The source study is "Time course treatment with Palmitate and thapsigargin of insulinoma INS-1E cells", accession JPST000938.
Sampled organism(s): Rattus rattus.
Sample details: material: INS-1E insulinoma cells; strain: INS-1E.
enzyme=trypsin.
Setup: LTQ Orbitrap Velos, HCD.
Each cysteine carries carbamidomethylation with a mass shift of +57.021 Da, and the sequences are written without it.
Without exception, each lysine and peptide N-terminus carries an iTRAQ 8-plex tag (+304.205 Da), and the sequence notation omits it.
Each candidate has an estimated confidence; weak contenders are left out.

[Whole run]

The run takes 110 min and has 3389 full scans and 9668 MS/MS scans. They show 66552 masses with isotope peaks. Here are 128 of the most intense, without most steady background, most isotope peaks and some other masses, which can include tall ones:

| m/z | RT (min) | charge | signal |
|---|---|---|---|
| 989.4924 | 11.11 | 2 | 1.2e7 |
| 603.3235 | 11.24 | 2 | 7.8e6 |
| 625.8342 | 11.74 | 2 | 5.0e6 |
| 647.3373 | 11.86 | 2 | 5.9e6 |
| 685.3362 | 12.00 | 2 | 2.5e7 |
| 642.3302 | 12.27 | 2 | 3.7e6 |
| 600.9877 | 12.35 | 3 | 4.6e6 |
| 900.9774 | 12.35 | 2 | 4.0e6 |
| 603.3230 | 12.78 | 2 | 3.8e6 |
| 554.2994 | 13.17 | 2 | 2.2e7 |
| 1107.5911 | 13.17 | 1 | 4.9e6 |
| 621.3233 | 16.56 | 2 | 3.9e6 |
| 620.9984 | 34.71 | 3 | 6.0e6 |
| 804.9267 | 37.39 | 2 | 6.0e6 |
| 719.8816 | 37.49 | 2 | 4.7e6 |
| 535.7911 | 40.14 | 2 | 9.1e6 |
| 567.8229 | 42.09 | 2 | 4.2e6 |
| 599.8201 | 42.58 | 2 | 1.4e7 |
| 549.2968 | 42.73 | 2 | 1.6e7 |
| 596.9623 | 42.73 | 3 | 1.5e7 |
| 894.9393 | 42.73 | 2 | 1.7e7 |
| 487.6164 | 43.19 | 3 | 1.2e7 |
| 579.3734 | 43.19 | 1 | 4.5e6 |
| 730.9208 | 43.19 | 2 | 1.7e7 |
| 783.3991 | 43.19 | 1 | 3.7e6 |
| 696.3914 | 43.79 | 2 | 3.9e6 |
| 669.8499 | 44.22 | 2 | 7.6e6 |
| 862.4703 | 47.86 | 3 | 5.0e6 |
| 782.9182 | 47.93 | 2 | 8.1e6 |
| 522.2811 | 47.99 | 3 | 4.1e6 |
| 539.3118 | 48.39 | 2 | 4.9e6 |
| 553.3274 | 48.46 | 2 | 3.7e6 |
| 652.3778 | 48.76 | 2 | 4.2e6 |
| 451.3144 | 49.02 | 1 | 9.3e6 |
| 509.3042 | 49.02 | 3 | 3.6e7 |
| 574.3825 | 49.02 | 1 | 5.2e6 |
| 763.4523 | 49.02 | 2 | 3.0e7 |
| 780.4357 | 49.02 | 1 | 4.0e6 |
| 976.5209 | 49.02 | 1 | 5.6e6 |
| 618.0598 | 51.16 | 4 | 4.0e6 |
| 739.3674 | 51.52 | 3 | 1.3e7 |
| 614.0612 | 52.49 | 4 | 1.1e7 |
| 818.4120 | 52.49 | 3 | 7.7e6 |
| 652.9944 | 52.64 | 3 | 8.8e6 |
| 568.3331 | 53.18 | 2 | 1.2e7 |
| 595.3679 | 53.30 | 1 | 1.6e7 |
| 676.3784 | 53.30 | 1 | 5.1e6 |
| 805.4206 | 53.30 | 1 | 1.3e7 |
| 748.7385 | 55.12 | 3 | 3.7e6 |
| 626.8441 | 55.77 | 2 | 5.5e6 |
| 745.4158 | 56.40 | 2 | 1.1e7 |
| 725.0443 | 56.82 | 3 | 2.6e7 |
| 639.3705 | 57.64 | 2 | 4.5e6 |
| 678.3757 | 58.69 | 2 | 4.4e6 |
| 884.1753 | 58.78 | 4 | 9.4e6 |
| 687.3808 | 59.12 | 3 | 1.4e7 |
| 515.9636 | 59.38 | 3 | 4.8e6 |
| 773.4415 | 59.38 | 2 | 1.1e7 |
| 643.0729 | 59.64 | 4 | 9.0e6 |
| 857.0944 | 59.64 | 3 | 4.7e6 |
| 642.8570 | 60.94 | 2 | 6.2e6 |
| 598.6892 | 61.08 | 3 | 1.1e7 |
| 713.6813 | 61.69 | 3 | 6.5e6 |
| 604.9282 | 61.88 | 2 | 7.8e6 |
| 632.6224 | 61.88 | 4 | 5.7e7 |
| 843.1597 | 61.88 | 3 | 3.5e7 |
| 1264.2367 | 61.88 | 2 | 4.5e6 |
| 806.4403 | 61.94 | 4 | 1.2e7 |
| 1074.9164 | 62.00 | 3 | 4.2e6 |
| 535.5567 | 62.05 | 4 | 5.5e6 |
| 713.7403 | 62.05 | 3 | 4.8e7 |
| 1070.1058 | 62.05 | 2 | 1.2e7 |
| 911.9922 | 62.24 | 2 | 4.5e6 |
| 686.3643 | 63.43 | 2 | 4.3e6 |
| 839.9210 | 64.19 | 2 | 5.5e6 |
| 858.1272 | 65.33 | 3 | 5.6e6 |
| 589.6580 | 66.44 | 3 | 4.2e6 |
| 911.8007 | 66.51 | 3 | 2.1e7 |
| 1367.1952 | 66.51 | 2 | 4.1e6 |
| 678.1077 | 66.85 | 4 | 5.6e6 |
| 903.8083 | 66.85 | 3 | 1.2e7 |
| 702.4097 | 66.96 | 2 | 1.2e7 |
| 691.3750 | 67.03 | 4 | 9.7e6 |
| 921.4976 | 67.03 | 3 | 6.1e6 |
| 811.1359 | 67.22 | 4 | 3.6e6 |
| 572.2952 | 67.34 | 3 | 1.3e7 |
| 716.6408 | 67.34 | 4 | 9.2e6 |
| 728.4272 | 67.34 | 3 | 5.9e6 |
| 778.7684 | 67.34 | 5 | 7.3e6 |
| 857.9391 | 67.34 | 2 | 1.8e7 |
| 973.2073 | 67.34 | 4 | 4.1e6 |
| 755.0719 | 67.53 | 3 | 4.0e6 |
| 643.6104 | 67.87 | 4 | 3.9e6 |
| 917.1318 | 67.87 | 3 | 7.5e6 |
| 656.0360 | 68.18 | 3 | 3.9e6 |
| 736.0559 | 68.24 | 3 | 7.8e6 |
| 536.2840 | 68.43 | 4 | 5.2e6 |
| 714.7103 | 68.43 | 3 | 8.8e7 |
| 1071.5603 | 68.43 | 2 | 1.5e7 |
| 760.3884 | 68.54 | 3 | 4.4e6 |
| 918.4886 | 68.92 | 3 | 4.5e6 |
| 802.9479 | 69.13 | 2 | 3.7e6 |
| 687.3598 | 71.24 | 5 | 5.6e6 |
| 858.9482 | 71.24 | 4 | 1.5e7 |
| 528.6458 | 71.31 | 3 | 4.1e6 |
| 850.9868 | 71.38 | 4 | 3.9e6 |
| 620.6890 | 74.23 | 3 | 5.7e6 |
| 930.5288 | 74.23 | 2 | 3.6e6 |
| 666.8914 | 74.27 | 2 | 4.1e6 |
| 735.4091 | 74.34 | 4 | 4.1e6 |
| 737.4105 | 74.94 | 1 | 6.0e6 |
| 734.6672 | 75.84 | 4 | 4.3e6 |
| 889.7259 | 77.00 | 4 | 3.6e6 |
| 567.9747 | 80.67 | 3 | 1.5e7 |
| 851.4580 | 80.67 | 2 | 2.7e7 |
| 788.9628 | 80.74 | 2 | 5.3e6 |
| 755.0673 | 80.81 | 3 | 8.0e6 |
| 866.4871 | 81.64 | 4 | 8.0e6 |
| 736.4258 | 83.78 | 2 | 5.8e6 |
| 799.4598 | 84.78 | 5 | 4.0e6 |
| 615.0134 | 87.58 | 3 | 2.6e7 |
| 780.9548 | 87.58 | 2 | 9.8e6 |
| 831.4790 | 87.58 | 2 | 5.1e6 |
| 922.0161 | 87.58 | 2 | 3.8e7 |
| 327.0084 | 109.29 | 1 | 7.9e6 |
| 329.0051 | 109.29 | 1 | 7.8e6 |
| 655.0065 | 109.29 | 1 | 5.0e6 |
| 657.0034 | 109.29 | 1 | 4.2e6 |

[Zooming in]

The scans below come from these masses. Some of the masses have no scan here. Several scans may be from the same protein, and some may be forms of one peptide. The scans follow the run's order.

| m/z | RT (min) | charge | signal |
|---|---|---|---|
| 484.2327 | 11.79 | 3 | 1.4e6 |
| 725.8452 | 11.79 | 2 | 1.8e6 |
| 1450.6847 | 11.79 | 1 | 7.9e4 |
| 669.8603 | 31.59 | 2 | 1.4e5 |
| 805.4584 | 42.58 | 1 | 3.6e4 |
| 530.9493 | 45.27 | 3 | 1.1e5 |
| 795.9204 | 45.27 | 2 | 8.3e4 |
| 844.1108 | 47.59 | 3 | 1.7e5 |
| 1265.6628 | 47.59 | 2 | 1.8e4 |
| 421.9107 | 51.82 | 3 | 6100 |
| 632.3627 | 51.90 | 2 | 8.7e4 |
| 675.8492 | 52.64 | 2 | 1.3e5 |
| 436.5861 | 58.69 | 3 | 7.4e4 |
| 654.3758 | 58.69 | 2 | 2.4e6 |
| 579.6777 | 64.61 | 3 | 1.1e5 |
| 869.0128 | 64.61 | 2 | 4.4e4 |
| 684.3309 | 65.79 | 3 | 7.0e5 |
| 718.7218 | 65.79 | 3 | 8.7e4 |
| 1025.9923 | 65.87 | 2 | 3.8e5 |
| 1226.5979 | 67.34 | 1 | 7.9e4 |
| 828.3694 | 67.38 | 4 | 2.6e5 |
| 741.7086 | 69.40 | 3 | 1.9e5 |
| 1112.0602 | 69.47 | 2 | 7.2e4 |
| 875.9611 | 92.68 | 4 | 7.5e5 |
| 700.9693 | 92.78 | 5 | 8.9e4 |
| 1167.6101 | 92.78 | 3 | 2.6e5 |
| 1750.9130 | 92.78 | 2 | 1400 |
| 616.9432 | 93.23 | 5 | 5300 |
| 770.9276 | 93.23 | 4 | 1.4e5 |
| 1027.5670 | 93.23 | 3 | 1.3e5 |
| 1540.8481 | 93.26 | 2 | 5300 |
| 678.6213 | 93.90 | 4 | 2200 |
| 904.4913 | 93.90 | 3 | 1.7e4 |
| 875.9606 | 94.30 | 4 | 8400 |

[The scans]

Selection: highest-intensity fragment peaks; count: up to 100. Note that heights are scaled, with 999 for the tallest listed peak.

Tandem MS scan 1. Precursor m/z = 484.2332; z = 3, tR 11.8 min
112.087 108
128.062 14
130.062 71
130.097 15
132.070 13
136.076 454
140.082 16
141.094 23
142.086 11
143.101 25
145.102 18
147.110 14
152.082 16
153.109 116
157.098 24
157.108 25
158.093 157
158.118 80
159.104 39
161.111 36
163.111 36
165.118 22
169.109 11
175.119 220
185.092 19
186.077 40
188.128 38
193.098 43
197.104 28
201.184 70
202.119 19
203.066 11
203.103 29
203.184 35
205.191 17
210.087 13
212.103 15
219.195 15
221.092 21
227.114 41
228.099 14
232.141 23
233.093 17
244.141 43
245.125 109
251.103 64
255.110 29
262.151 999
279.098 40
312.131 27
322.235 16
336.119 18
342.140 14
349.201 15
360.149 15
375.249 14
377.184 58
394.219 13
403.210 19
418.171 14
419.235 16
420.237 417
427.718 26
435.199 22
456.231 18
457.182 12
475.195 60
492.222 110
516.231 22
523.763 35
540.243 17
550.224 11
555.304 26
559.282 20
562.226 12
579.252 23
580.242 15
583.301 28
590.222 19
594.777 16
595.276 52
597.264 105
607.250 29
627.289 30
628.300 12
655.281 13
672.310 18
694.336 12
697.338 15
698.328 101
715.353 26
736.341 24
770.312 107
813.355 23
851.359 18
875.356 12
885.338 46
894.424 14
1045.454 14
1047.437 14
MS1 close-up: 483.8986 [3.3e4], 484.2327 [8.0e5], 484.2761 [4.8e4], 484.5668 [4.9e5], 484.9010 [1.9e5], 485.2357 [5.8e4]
Sequence: DYDRGYDSR
Confidence in the match: very strong, 99%
Fragment ions: 112.087 R-NH3 immonium, 136.076 Y immonium, 157.108 y1-H2O, 158.093 y1-NH3, 175.119 y1, 193.098 int GY-CO, 203.066 int DS, 221.092 int GY, 244.141 y2-H2O, 245.125 y2-NH3, 251.103 int YD-CO, 262.151 y2, 279.098 int YD, 336.119 int GYD, 360.149 y3-NH3, 377.184 y3, 420.237 b1, 427.718 b4^2, 435.199 int YDR, 456.231 b5^2, 492.222 int YDRG, 516.231 y8^2, 540.243 y4, 555.304 a2, 579.252 y5-H2O, 580.242 y5-NH3, 583.301 b2, 595.276 b7^2, 597.264 y5, 698.328 b3, 736.341 y6-NH3, 851.359 y7-NH3, 894.424 b5-NH3

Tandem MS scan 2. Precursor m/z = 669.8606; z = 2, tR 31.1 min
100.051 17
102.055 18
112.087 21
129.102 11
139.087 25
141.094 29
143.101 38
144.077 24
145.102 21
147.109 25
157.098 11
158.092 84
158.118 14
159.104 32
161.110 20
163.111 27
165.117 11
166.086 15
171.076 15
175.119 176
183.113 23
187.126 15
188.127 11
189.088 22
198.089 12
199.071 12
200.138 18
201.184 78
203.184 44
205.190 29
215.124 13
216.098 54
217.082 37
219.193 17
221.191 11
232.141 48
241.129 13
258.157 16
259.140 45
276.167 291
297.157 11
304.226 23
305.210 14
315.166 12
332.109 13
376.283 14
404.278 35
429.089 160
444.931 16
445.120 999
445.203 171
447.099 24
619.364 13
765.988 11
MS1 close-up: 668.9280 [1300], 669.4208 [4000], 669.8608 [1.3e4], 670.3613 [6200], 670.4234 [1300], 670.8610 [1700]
Sequence: unidentified

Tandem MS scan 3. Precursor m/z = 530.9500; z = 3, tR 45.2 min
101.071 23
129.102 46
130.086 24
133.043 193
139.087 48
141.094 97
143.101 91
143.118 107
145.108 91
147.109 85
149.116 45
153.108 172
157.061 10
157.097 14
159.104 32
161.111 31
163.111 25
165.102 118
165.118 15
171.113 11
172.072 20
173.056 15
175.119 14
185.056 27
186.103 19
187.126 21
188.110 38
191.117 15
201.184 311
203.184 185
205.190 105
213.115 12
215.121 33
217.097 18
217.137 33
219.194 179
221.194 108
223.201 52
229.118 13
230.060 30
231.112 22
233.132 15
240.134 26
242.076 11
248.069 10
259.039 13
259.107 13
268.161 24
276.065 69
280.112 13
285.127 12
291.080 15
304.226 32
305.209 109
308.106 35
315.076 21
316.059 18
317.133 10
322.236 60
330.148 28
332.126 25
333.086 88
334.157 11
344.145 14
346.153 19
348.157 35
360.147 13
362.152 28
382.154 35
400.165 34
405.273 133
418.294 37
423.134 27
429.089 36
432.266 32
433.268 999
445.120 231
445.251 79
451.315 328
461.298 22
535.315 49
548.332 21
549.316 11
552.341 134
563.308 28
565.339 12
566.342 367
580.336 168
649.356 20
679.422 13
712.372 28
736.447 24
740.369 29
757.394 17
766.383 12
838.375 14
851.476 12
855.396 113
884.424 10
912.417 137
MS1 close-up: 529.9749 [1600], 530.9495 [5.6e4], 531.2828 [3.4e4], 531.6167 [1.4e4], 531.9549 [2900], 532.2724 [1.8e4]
Sequence: QFCDGIDK
Confidence in the match: very strong, 99%
Fragment ions: 101.071 Q immonium, 133.043 C(cam) immonium, 305.209 whole tag, 333.086 int CDG, 405.273 a1, 423.134 int FCD, 433.268 b1, 451.315 y1, 548.332 y2-H2O, 549.316 y2-NH3, 552.341 a2, 563.308 b2-NH3, 566.342 y2, 580.336 b2, 679.422 y3, 712.372 a3, 736.447 y4, 740.369 b3, 838.375 b4-NH3, 851.476 y5, 855.396 b4, 884.424 a5, 912.417 b5

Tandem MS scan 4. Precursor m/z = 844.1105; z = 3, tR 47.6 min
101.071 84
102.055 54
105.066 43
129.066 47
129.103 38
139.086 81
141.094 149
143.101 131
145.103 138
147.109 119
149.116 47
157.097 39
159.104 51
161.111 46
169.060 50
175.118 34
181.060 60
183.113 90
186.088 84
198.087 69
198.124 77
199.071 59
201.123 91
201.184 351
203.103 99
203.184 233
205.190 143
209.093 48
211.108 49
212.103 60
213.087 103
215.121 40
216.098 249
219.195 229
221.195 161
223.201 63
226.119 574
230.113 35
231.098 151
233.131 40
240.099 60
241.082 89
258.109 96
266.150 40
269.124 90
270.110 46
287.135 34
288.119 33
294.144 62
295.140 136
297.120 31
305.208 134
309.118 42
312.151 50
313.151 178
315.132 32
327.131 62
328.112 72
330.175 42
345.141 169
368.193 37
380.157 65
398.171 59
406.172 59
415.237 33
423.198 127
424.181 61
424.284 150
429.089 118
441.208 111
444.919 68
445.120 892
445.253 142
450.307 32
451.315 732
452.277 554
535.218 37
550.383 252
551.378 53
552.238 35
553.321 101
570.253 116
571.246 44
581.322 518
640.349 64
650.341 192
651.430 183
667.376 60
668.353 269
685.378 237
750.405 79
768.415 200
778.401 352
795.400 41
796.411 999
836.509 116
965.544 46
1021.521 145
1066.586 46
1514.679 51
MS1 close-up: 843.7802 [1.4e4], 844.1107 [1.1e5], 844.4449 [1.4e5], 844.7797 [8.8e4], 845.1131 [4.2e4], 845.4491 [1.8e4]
Sequence: FESQPQSQEVTEGQTVK
Confidence in the match: very strong, 99%
Fragment ions: 101.071 Q immonium, 102.055 E immonium, 269.124 int GQT-H2O, 270.110 int TEG-H2O, 287.135 int GQT, 288.119 int TEG, 295.140 int SQP-H2O, 297.120 int EGQ-H2O, 305.208 whole tag, 313.151 int SQP, 315.132 int EGQ, 327.131 int ESQ-H2O, 345.141 int ESQ, 424.284 a1, 441.208 int SQPQ, 451.315 y1, 452.277 b1, 550.383 y2, 551.378 y2+i, 553.321 a2, 570.253 int PQSQE, 581.322 b2, 640.349 a3, 650.341 b3-H2O, 651.430 y3, 668.353 b3, 768.415 a4, 778.401 b4-H2O, 796.411 b4, 836.509 y5, 965.544 y6, 1021.521 b6, 1066.586 y7

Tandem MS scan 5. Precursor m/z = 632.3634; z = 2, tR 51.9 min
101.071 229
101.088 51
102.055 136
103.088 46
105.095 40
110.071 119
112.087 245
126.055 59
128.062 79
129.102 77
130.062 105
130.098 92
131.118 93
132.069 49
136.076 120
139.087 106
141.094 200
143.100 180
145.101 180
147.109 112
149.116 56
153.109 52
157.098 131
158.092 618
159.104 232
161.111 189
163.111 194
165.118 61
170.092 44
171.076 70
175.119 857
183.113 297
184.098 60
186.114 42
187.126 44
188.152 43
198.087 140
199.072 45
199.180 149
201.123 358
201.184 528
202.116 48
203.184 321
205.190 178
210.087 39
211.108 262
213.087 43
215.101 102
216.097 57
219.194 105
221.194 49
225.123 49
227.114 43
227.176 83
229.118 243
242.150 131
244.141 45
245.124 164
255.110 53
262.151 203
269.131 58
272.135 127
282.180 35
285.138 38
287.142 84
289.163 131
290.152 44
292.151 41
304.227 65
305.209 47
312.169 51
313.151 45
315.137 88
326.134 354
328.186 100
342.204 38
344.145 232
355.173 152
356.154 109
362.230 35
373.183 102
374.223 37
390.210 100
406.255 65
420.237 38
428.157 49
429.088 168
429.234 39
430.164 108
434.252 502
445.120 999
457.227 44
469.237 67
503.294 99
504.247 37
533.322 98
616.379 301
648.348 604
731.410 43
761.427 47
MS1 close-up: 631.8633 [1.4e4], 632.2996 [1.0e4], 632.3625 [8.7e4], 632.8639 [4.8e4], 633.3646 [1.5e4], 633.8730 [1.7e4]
Sequence: EVDLLQSR
Confidence in the match: very strong, 99%
Fragment ions: 101.071 Q immonium, 102.055 E immonium, 112.087 R-NH3 immonium, 158.092 y1-NH3, 175.119 y1, 244.141 y2-H2O, 245.124 y2-NH3, 262.151 y2, 305.209 whole tag, 328.186 int VDL, 342.204 int DLL, 373.183 y3-NH3, 390.210 y3, 406.255 a1, 434.252 b1, 503.294 y4, 533.322 b2, 616.379 y5, 648.348 b3, 731.410 y6, 761.427 b4

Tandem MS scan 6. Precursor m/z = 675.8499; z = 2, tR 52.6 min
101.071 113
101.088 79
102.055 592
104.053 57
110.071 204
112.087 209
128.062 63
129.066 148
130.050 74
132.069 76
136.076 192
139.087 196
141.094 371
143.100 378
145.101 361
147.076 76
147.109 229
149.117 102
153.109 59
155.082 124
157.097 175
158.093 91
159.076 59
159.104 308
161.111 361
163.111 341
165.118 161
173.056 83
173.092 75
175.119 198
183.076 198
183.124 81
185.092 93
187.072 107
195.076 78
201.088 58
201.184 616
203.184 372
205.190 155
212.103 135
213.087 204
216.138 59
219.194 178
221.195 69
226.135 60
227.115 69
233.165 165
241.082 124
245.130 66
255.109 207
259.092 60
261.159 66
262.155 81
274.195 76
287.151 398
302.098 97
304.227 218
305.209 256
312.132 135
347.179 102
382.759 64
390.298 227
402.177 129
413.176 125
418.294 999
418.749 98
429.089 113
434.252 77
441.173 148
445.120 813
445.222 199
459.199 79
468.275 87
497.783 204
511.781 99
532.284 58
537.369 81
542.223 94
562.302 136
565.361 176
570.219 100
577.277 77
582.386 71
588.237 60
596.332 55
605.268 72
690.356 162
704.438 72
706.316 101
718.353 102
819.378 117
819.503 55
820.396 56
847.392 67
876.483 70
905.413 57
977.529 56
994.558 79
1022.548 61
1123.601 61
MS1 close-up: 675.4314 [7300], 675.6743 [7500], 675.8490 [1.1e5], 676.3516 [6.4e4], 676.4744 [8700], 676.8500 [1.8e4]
Sequence: IEGAGSGGGGER
Confidence in the match: moderate, 70%
Competing matches: other (very weak, 30%)
Fragment ions: 102.055 E immonium, 112.087 R-NH3 immonium, 158.093 y1-NH3, 175.119 y1, 305.209 whole tag, 390.298 a1, 418.294 b1, 876.483 b7

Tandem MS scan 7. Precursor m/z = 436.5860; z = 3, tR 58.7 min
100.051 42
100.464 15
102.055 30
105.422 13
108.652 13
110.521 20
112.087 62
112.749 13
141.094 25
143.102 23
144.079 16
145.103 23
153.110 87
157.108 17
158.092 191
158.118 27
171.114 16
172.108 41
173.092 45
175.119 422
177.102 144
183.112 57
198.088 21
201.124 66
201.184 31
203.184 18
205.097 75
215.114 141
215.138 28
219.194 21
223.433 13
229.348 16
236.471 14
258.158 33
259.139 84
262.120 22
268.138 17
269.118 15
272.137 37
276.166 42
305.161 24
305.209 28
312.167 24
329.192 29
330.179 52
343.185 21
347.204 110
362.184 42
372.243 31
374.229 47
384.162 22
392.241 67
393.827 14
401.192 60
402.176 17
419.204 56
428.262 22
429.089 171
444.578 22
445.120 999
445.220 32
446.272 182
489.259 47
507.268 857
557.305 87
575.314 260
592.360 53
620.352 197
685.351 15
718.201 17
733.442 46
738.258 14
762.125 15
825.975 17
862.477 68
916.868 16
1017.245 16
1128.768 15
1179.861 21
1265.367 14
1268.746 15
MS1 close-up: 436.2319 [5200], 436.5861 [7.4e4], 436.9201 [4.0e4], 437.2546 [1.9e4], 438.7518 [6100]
Sequence: SDLIEVATR
Confidence in the match: very strong, 99%
Fragment ions: 102.055 E immonium, 112.087 R-NH3 immonium, 157.108 y1-H2O, 158.092 y1-NH3, 171.114 int VA, 173.092 int AT, 175.119 y1, 258.158 y2-H2O, 259.139 y2-NH3, 276.166 y2, 305.209 whole tag, 329.192 y3-H2O, 330.179 y3-NH3, 347.204 y3, 392.241 b1, 428.262 y4-H2O, 446.272 y4, 489.259 b2-H2O, 507.268 b2, 557.305 y5-H2O, 575.314 y5, 592.360 a3, 620.352 b3, 733.442 b4, 862.477 b5

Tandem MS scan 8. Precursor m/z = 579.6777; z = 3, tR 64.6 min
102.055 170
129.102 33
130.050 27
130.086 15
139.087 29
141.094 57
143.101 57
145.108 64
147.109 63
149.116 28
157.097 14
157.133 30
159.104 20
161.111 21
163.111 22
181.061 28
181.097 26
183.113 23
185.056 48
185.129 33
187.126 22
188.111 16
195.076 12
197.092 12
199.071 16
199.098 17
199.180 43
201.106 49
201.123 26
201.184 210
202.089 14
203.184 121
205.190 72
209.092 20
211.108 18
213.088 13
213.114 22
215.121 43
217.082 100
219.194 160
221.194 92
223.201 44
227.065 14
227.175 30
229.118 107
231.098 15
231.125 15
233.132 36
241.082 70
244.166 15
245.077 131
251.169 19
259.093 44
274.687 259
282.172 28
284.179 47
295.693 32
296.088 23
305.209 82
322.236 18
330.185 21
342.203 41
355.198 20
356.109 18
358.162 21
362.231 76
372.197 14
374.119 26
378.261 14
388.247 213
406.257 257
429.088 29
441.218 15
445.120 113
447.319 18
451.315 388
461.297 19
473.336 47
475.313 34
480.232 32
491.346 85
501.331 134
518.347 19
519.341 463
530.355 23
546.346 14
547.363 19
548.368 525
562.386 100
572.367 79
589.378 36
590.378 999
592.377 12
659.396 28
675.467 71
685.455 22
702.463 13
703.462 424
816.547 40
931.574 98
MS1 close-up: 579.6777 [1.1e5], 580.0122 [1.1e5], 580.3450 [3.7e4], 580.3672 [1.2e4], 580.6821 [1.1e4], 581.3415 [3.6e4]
Sequence: TLALLDEEPK
Confidence in the match: very strong, 99%
Fragment ions: 102.055 E immonium, 157.133 int LA-CO, 185.129 int LA, 199.180 int LL-CO, 201.123 int LD-CO, 217.082 int DE-CO, 227.065 int DE-H2O, 227.175 int LL, 229.118 int LD, 231.098 int EE-CO, 241.082 int EE-H2O, 245.077 int DE, 259.093 int EE, 274.687 y2^2, 305.209 whole tag, 342.203 int LLD, 356.109 int DEE-H2O, 358.162 int LDE, 374.119 int DEE, 378.261 a1, 406.257 b1, 451.315 y1, 491.346 a2, 501.331 b2-H2O, 519.341 b2, 530.355 y2-H2O, 548.368 y2, 562.386 a3, 572.367 b3-H2O, 590.378 b3, 659.396 y3-H2O, 675.467 a4, 685.455 b4-H2O, 703.462 b4, 816.547 b5, 931.574 b6

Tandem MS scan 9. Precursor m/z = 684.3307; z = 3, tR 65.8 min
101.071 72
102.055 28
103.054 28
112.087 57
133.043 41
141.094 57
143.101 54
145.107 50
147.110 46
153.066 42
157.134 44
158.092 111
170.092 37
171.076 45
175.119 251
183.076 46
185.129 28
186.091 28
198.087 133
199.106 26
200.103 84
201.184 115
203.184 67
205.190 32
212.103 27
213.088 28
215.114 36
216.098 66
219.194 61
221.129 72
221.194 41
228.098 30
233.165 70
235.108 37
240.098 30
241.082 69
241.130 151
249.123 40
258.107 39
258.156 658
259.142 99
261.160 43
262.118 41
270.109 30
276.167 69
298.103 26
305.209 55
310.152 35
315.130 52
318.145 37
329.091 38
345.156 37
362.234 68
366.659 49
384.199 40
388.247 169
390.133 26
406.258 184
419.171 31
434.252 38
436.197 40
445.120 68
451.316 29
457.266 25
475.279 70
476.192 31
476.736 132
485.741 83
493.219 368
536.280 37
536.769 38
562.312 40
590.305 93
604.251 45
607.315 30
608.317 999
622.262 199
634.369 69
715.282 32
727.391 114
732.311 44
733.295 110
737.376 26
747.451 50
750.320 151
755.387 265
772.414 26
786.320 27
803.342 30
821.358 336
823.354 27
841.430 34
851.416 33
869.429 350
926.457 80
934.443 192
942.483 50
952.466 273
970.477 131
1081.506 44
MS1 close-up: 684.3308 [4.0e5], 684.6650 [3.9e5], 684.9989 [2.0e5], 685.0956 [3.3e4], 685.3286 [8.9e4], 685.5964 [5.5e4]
Sequence: TSDFNTFLAQEGCTR
Confidence in the match: very strong, 99%
Fragment ions: 101.071 Q immonium, 102.055 E immonium, 112.087 R-NH3 immonium, 133.043 C(cam) immonium, 157.134 int LA-CO, 158.092 y1-NH3, 175.119 y1, 185.129 int LA, 198.087 int NT-H2O, 200.103 int AQ, 216.098 int NT, 221.129 int TF-CO, 233.165 int FL-CO, 240.098 int QE-H2O, 249.123 int TF, 258.107 int QE, 258.156 y2-H2O, 259.142 y2-NH3, 261.160 int FL, 262.118 int FN, 276.167 y2, 305.209 whole tag, 315.130 int QEG, 366.659 y6-H2O^2, 406.258 b1, 419.171 y3-NH3, 436.197 y3, 475.279 b2-H2O, 476.192 y4-NH3, 493.219 y4, 590.305 b3-H2O, 604.251 y5-H2O, 608.317 b3, 622.262 y5, 727.391 a4, 732.311 y6-H2O, 733.295 y6-NH3, 737.376 b4-H2O, 750.320 y6, 755.387 b4, 803.342 y7-H2O, 821.358 y7, 841.430 a5, 851.416 b5-H2O, 869.429 b5, 934.443 y8, 942.483 a6, 952.466 b6-H2O, 970.477 b6, 1081.506 y9

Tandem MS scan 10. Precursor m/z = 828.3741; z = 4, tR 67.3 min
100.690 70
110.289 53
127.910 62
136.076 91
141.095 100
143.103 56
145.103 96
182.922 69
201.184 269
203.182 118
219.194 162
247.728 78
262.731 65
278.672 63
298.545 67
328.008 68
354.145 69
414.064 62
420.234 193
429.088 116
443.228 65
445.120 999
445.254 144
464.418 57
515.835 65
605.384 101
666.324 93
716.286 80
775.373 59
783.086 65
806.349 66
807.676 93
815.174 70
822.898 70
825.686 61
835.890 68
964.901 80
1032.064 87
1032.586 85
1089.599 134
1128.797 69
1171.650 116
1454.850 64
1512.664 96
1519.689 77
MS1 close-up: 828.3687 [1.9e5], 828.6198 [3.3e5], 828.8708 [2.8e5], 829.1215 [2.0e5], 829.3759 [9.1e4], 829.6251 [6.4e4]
Sequence: none found

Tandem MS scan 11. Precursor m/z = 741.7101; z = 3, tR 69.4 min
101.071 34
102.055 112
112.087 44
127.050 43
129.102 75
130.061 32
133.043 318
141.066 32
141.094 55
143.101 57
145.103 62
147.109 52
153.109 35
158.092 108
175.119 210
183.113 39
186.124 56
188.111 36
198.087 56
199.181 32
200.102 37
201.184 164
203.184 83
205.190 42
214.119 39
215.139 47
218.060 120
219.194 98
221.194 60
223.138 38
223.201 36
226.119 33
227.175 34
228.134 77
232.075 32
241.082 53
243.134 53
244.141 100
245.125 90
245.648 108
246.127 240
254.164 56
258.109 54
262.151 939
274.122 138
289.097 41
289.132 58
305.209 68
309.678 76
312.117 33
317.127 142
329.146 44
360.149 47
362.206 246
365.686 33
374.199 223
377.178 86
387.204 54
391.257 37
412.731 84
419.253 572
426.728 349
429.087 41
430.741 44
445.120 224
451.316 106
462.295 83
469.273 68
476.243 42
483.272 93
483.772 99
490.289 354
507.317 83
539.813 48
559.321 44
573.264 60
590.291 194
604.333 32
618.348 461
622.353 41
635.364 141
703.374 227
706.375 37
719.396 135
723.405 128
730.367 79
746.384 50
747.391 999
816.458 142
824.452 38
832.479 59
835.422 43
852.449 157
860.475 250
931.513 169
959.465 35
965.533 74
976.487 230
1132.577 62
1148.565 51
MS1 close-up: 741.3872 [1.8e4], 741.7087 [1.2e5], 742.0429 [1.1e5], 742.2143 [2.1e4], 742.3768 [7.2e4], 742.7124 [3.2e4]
Sequence: NAQELACGVCLLNVDSR
Confidence in the match: very strong, 99%
Fragment ions: 101.071 Q immonium, 102.055 E immonium, 112.087 R-NH3 immonium, 133.043 C(cam) immonium, 158.092 y1-NH3, 175.119 y1, 186.124 int NV-CO, 199.181 int LL-CO, 200.102 int AQ, 214.119 int NV, 215.139 int EL-CO, 218.060 int CG, 227.175 int LL, 228.134 int LN, 232.075 int AC, 243.134 int EL, 244.141 y2-H2O, 245.125 y2-NH3, 246.127 int CL-CO, 258.109 int QE, 262.151 y2, 274.122 int CL, 289.097 int ACG, 305.209 whole tag, 317.127 int CGV, 329.146 int AQE, 360.149 y3-NH3, 377.178 y3, 387.204 int CLL, 391.257 a1, 419.253 b1, 462.295 a2, 476.243 y4, 490.289 b2, 573.264 y5-NH3, 590.291 y5, 618.348 b3, 703.374 y6, 719.396 a4, 730.367 b4-NH3, 747.391 b4, 816.458 y7, 832.479 a5, 860.475 b5, 931.513 b6, 959.465 y8-NH3, 976.487 y8, 1132.577 y10, 1148.565 b8

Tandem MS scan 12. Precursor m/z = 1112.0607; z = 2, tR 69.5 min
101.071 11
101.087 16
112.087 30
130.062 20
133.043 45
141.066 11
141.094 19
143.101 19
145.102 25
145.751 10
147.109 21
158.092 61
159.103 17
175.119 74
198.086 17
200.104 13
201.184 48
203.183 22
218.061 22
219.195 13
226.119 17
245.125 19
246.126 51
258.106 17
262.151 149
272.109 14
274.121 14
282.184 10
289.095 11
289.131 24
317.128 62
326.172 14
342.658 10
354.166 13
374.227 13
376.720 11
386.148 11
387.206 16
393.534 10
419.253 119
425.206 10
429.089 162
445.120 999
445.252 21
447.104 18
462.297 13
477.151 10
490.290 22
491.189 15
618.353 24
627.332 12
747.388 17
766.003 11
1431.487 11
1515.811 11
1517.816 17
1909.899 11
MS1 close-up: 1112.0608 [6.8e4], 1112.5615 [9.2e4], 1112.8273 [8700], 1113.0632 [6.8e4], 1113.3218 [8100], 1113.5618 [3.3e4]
Same neutral mass as scan 11, in a different charge state and at about the same time. Recurring here: scan 11's b1, b2, b3, b4, y1 and y2.
Sequence: NAQELACGVCLLNVDSR
Confidence in the match: strong, 90%
Fragment ions: 101.071 Q immonium, 112.087 R-NH3 immonium, 133.043 C(cam) immonium, 158.092 y1-NH3, 175.119 y1, 245.125 y2-NH3, 262.151 y2, 419.253 b1, 462.297 a2, 490.290 b2, 618.353 b3, 747.388 b4

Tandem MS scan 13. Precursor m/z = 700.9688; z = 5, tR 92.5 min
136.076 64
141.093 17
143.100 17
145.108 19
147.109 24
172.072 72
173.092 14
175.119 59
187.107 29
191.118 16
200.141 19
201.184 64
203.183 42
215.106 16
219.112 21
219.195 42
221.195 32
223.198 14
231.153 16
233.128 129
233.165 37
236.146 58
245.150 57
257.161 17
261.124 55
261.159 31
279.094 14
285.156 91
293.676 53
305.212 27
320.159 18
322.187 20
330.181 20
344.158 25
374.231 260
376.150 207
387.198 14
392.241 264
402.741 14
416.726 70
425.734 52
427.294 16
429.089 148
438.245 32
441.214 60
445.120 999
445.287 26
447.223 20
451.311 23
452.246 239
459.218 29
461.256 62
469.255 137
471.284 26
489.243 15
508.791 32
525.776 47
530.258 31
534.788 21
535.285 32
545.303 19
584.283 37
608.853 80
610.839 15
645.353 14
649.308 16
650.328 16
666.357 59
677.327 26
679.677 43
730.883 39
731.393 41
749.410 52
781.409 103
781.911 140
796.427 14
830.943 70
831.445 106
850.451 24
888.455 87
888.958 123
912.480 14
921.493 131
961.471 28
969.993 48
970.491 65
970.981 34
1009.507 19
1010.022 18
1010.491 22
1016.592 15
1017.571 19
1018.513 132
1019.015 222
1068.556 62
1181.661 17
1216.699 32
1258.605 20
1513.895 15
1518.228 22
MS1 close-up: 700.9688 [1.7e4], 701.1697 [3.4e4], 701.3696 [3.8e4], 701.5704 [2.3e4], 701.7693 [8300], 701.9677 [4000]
Sequence: SPPYTAFLGNLPYDVTEDSIKDFFR
Confidence in the match: very strong, 99%
Fragment ions: 136.076 Y immonium, 175.119 y1, 285.156 int LGN, 305.212 whole tag, 320.159 int TAF, 322.187 y2, 376.150 int PYD, 392.241 b1, 459.218 int PPYT, 469.255 y3, 471.284 b2-H2O, 508.791 y5^2, 530.258 int PPYTA, 584.283 y4, 608.853 y7^2, 666.357 y8^2, 677.327 int PPYTAF, 730.883 y9^2, 731.393 b4-H2O, 749.410 b4, 781.409 y10^2, 781.911 y10^2+i, 830.943 y11^2, 831.445 y11^2+i, 850.451 b5, 888.455 y12^2, 888.958 y12^2+i, 921.493 b6, 961.471 y13-NH3^2, 969.993 y13^2, 970.491 y13^2+i, 970.981 y13^2+2i, 1009.507 y14-H2O^2, 1010.022 y14-H2O^2+i, 1016.592 y5, 1018.513 y14^2, 1019.015 y14^2+i, 1068.556 b7, 1181.661 b8, 1216.699 y7

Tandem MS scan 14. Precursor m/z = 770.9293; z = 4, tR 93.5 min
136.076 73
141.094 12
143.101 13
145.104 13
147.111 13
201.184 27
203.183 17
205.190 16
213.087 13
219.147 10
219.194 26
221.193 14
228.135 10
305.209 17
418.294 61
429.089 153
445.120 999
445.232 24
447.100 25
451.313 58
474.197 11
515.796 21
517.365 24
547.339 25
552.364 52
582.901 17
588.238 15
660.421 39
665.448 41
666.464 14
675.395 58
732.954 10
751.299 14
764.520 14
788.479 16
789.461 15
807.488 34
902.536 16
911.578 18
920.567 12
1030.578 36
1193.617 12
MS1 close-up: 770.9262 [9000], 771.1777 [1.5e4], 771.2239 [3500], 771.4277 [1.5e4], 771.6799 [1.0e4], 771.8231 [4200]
Sequence: LEQLNQYPDFNNYLIFVLTK
Confidence in the match: very strong, 99%
Fragment ions: 136.076 Y immonium, 305.209 whole tag, 418.294 b1, 451.313 y1, 474.197 int PDFN, 547.339 b2, 552.364 y2, 588.238 int PDFNN, 665.448 y3, 675.395 b3, 751.299 int PDFNNY, 764.520 y4, 788.479 b4, 902.536 b5, 911.578 y5, 1030.578 b6, 1193.617 b7

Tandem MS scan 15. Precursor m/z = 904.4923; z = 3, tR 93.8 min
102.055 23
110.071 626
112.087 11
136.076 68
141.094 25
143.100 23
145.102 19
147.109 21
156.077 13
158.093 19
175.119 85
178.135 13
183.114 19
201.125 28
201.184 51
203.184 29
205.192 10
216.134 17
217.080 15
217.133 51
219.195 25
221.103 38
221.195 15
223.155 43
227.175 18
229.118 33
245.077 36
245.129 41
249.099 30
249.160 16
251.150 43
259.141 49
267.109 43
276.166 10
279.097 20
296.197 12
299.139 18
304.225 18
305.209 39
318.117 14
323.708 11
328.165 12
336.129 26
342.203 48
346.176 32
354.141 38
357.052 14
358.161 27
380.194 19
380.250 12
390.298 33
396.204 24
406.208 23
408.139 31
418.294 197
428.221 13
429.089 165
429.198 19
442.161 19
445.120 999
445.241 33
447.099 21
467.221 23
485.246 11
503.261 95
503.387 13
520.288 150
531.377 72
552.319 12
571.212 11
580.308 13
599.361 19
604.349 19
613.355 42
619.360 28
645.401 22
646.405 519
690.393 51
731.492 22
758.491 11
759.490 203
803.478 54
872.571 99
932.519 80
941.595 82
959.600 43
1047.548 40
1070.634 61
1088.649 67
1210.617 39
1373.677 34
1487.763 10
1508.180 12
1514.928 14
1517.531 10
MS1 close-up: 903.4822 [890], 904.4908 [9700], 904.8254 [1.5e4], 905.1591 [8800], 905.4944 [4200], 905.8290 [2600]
Sequence: LLDILSEHLYYDEIAVPFTR
Confidence in the match: very strong, 99%
Fragment ions: 102.055 E immonium, 110.071 H immonium, 112.087 R-NH3 immonium, 136.076 Y immonium, 158.093 y1-NH3, 175.119 y1, 183.114 int LS-H2O, 201.125 int LS, 217.080 int SE, 217.133 int PF-CO, 223.155 int HL-CO, 227.175 int IL, 229.118 int LD, 245.077 int DE, 245.129 int PF, 249.099 int EH-H2O, 251.150 int HL, 259.141 y2-NH3, 267.109 int EH, 276.166 y2, 279.097 int YD, 305.209 whole tag, 328.165 int PFT-H2O, 336.129 int SEH-H2O, 342.203 int LDI, 346.176 int PFT, 354.141 int SEH, 358.161 int DEI, 380.194 int EHL, 390.298 a1, 406.208 y3-NH3, 408.139 int YDE, 418.294 b1, 429.198 int DEIA, 442.161 int YYD, 445.241 int VPFT, 467.221 int LSEH, 503.261 y4-NH3, 503.387 a2, 520.288 y4, 531.377 b2, 604.349 b8-H2O^2, 613.355 b8^2, 619.360 y5, 646.405 b3, 690.393 y6, 731.492 a4, 759.490 b4, 803.478 y7, 872.571 b5, 932.519 y8, 941.595 b6-H2O, 959.600 b6, 1047.548 y9, 1070.634 b7-H2O, 1088.649 b7, 1210.617 y10, 1373.677 y11

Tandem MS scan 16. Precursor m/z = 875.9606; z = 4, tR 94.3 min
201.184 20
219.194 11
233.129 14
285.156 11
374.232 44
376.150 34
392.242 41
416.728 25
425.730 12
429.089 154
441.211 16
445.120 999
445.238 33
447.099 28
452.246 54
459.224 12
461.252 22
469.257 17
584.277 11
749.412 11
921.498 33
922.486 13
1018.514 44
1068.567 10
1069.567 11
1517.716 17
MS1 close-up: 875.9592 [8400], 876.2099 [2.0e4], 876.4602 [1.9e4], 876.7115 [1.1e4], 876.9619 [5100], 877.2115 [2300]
Same neutral mass as scan 13, at another charge, but 2 min later. Recurring here: scan 13's b1, b4, b6, b7, y3, y4 and y14^2.
Sequence: SPPYTAFLGNLPYDVTEDSIKDFFR
Confidence in the match: strong, 90%
Fragment ions: 392.242 b1, 469.257 y3, 584.277 y4, 749.412 b4, 921.498 b6, 922.486 b6+i, 1018.514 y14^2, 1068.567 b7, 1069.567 b7+i

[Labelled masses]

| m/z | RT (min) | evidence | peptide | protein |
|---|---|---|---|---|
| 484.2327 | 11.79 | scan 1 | DYDRGYDSR | Eif4b |
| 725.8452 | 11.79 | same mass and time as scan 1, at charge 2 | DYDRGYDSR | Eif4b |
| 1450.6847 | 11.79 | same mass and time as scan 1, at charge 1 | DYDRGYDSR | Eif4b |
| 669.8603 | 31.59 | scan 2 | unlabelled | - |
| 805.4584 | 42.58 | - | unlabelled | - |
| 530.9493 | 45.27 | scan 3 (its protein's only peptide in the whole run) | QFCDGIDK | Phldb2 (rests on one peptide) |
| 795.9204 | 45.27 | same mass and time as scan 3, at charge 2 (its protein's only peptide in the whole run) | QFCDGIDK | Phldb2 (rests on one peptide) |
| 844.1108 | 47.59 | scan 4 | FESQPQSQEVTEGQTVK | Mylk |
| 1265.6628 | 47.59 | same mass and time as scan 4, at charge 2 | FESQPQSQEVTEGQTVK | Mylk |
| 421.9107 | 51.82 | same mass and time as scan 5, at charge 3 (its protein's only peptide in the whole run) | EVDLLQSR | Tab3 (rests on one peptide) |
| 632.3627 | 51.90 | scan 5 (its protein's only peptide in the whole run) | EVDLLQSR | Tab3 (rests on one peptide) |
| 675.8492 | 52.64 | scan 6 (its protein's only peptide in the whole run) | IEGAGSGGGGER (uncertain) | Ntng2, if the peptide is right (rests on one peptide) |
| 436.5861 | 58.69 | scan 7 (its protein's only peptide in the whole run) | SDLIEVATR | Baz1b (rests on one peptide) |
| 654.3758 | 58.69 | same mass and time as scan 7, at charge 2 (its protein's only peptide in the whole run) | SDLIEVATR | Baz1b (rests on one peptide) |
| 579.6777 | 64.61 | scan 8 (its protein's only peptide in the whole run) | TLALLDEEPK | Rfc1 (rests on one peptide) |
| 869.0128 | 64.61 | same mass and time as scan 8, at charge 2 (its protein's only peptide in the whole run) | TLALLDEEPK | Rfc1 (rests on one peptide) |
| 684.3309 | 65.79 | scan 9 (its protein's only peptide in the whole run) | TSDFNTFLAQEGCTR | Chordc1 (rests on one peptide) |
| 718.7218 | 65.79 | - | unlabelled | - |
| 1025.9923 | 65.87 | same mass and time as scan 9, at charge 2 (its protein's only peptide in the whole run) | TSDFNTFLAQEGCTR | Chordc1 (rests on one peptide) |
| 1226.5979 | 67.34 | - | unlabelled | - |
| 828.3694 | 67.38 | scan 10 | unlabelled | - |
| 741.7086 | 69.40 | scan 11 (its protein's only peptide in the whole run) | NAQELACGVCLLNVDSR | Synrg (rests on one peptide) |
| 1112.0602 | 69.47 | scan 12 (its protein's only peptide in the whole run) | NAQELACGVCLLNVDSR | Synrg (rests on one peptide) |
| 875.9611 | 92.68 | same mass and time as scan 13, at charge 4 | SPPYTAFLGNLPYDVTEDSIKDFFR | Eif4b |
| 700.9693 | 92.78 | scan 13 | SPPYTAFLGNLPYDVTEDSIKDFFR | Eif4b |
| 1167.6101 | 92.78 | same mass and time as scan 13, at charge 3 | SPPYTAFLGNLPYDVTEDSIKDFFR | Eif4b |
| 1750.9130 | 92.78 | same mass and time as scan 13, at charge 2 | SPPYTAFLGNLPYDVTEDSIKDFFR | Eif4b |
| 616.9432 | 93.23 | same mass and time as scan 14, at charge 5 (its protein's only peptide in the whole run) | LEQLNQYPDFNNYLIFVLTK | Tnpo1 (rests on one peptide) |
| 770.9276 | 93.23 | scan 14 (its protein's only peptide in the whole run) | LEQLNQYPDFNNYLIFVLTK | Tnpo1 (rests on one peptide) |
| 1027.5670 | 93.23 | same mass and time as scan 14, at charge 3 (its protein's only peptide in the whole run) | LEQLNQYPDFNNYLIFVLTK | Tnpo1 (rests on one peptide) |
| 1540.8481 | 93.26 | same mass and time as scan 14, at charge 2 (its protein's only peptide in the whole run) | LEQLNQYPDFNNYLIFVLTK | Tnpo1 (rests on one peptide) |
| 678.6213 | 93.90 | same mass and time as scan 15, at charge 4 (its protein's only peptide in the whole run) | LLDILSEHLYYDEIAVPFTR | Btaf1 (rests on one peptide) |
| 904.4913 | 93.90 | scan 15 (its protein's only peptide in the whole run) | LLDILSEHLYYDEIAVPFTR | Btaf1 (rests on one peptide) |
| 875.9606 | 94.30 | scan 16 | SPPYTAFLGNLPYDVTEDSIKDFFR | Eif4b |

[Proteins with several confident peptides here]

- Scans 1, 13 and 16: 2 peptides of Eukaryotic translation initiation factor 4B (Eif4b, Q5RKG9, Rattus norvegicus). These scans cover residues 93-117 and 265-273 of its 611 residues.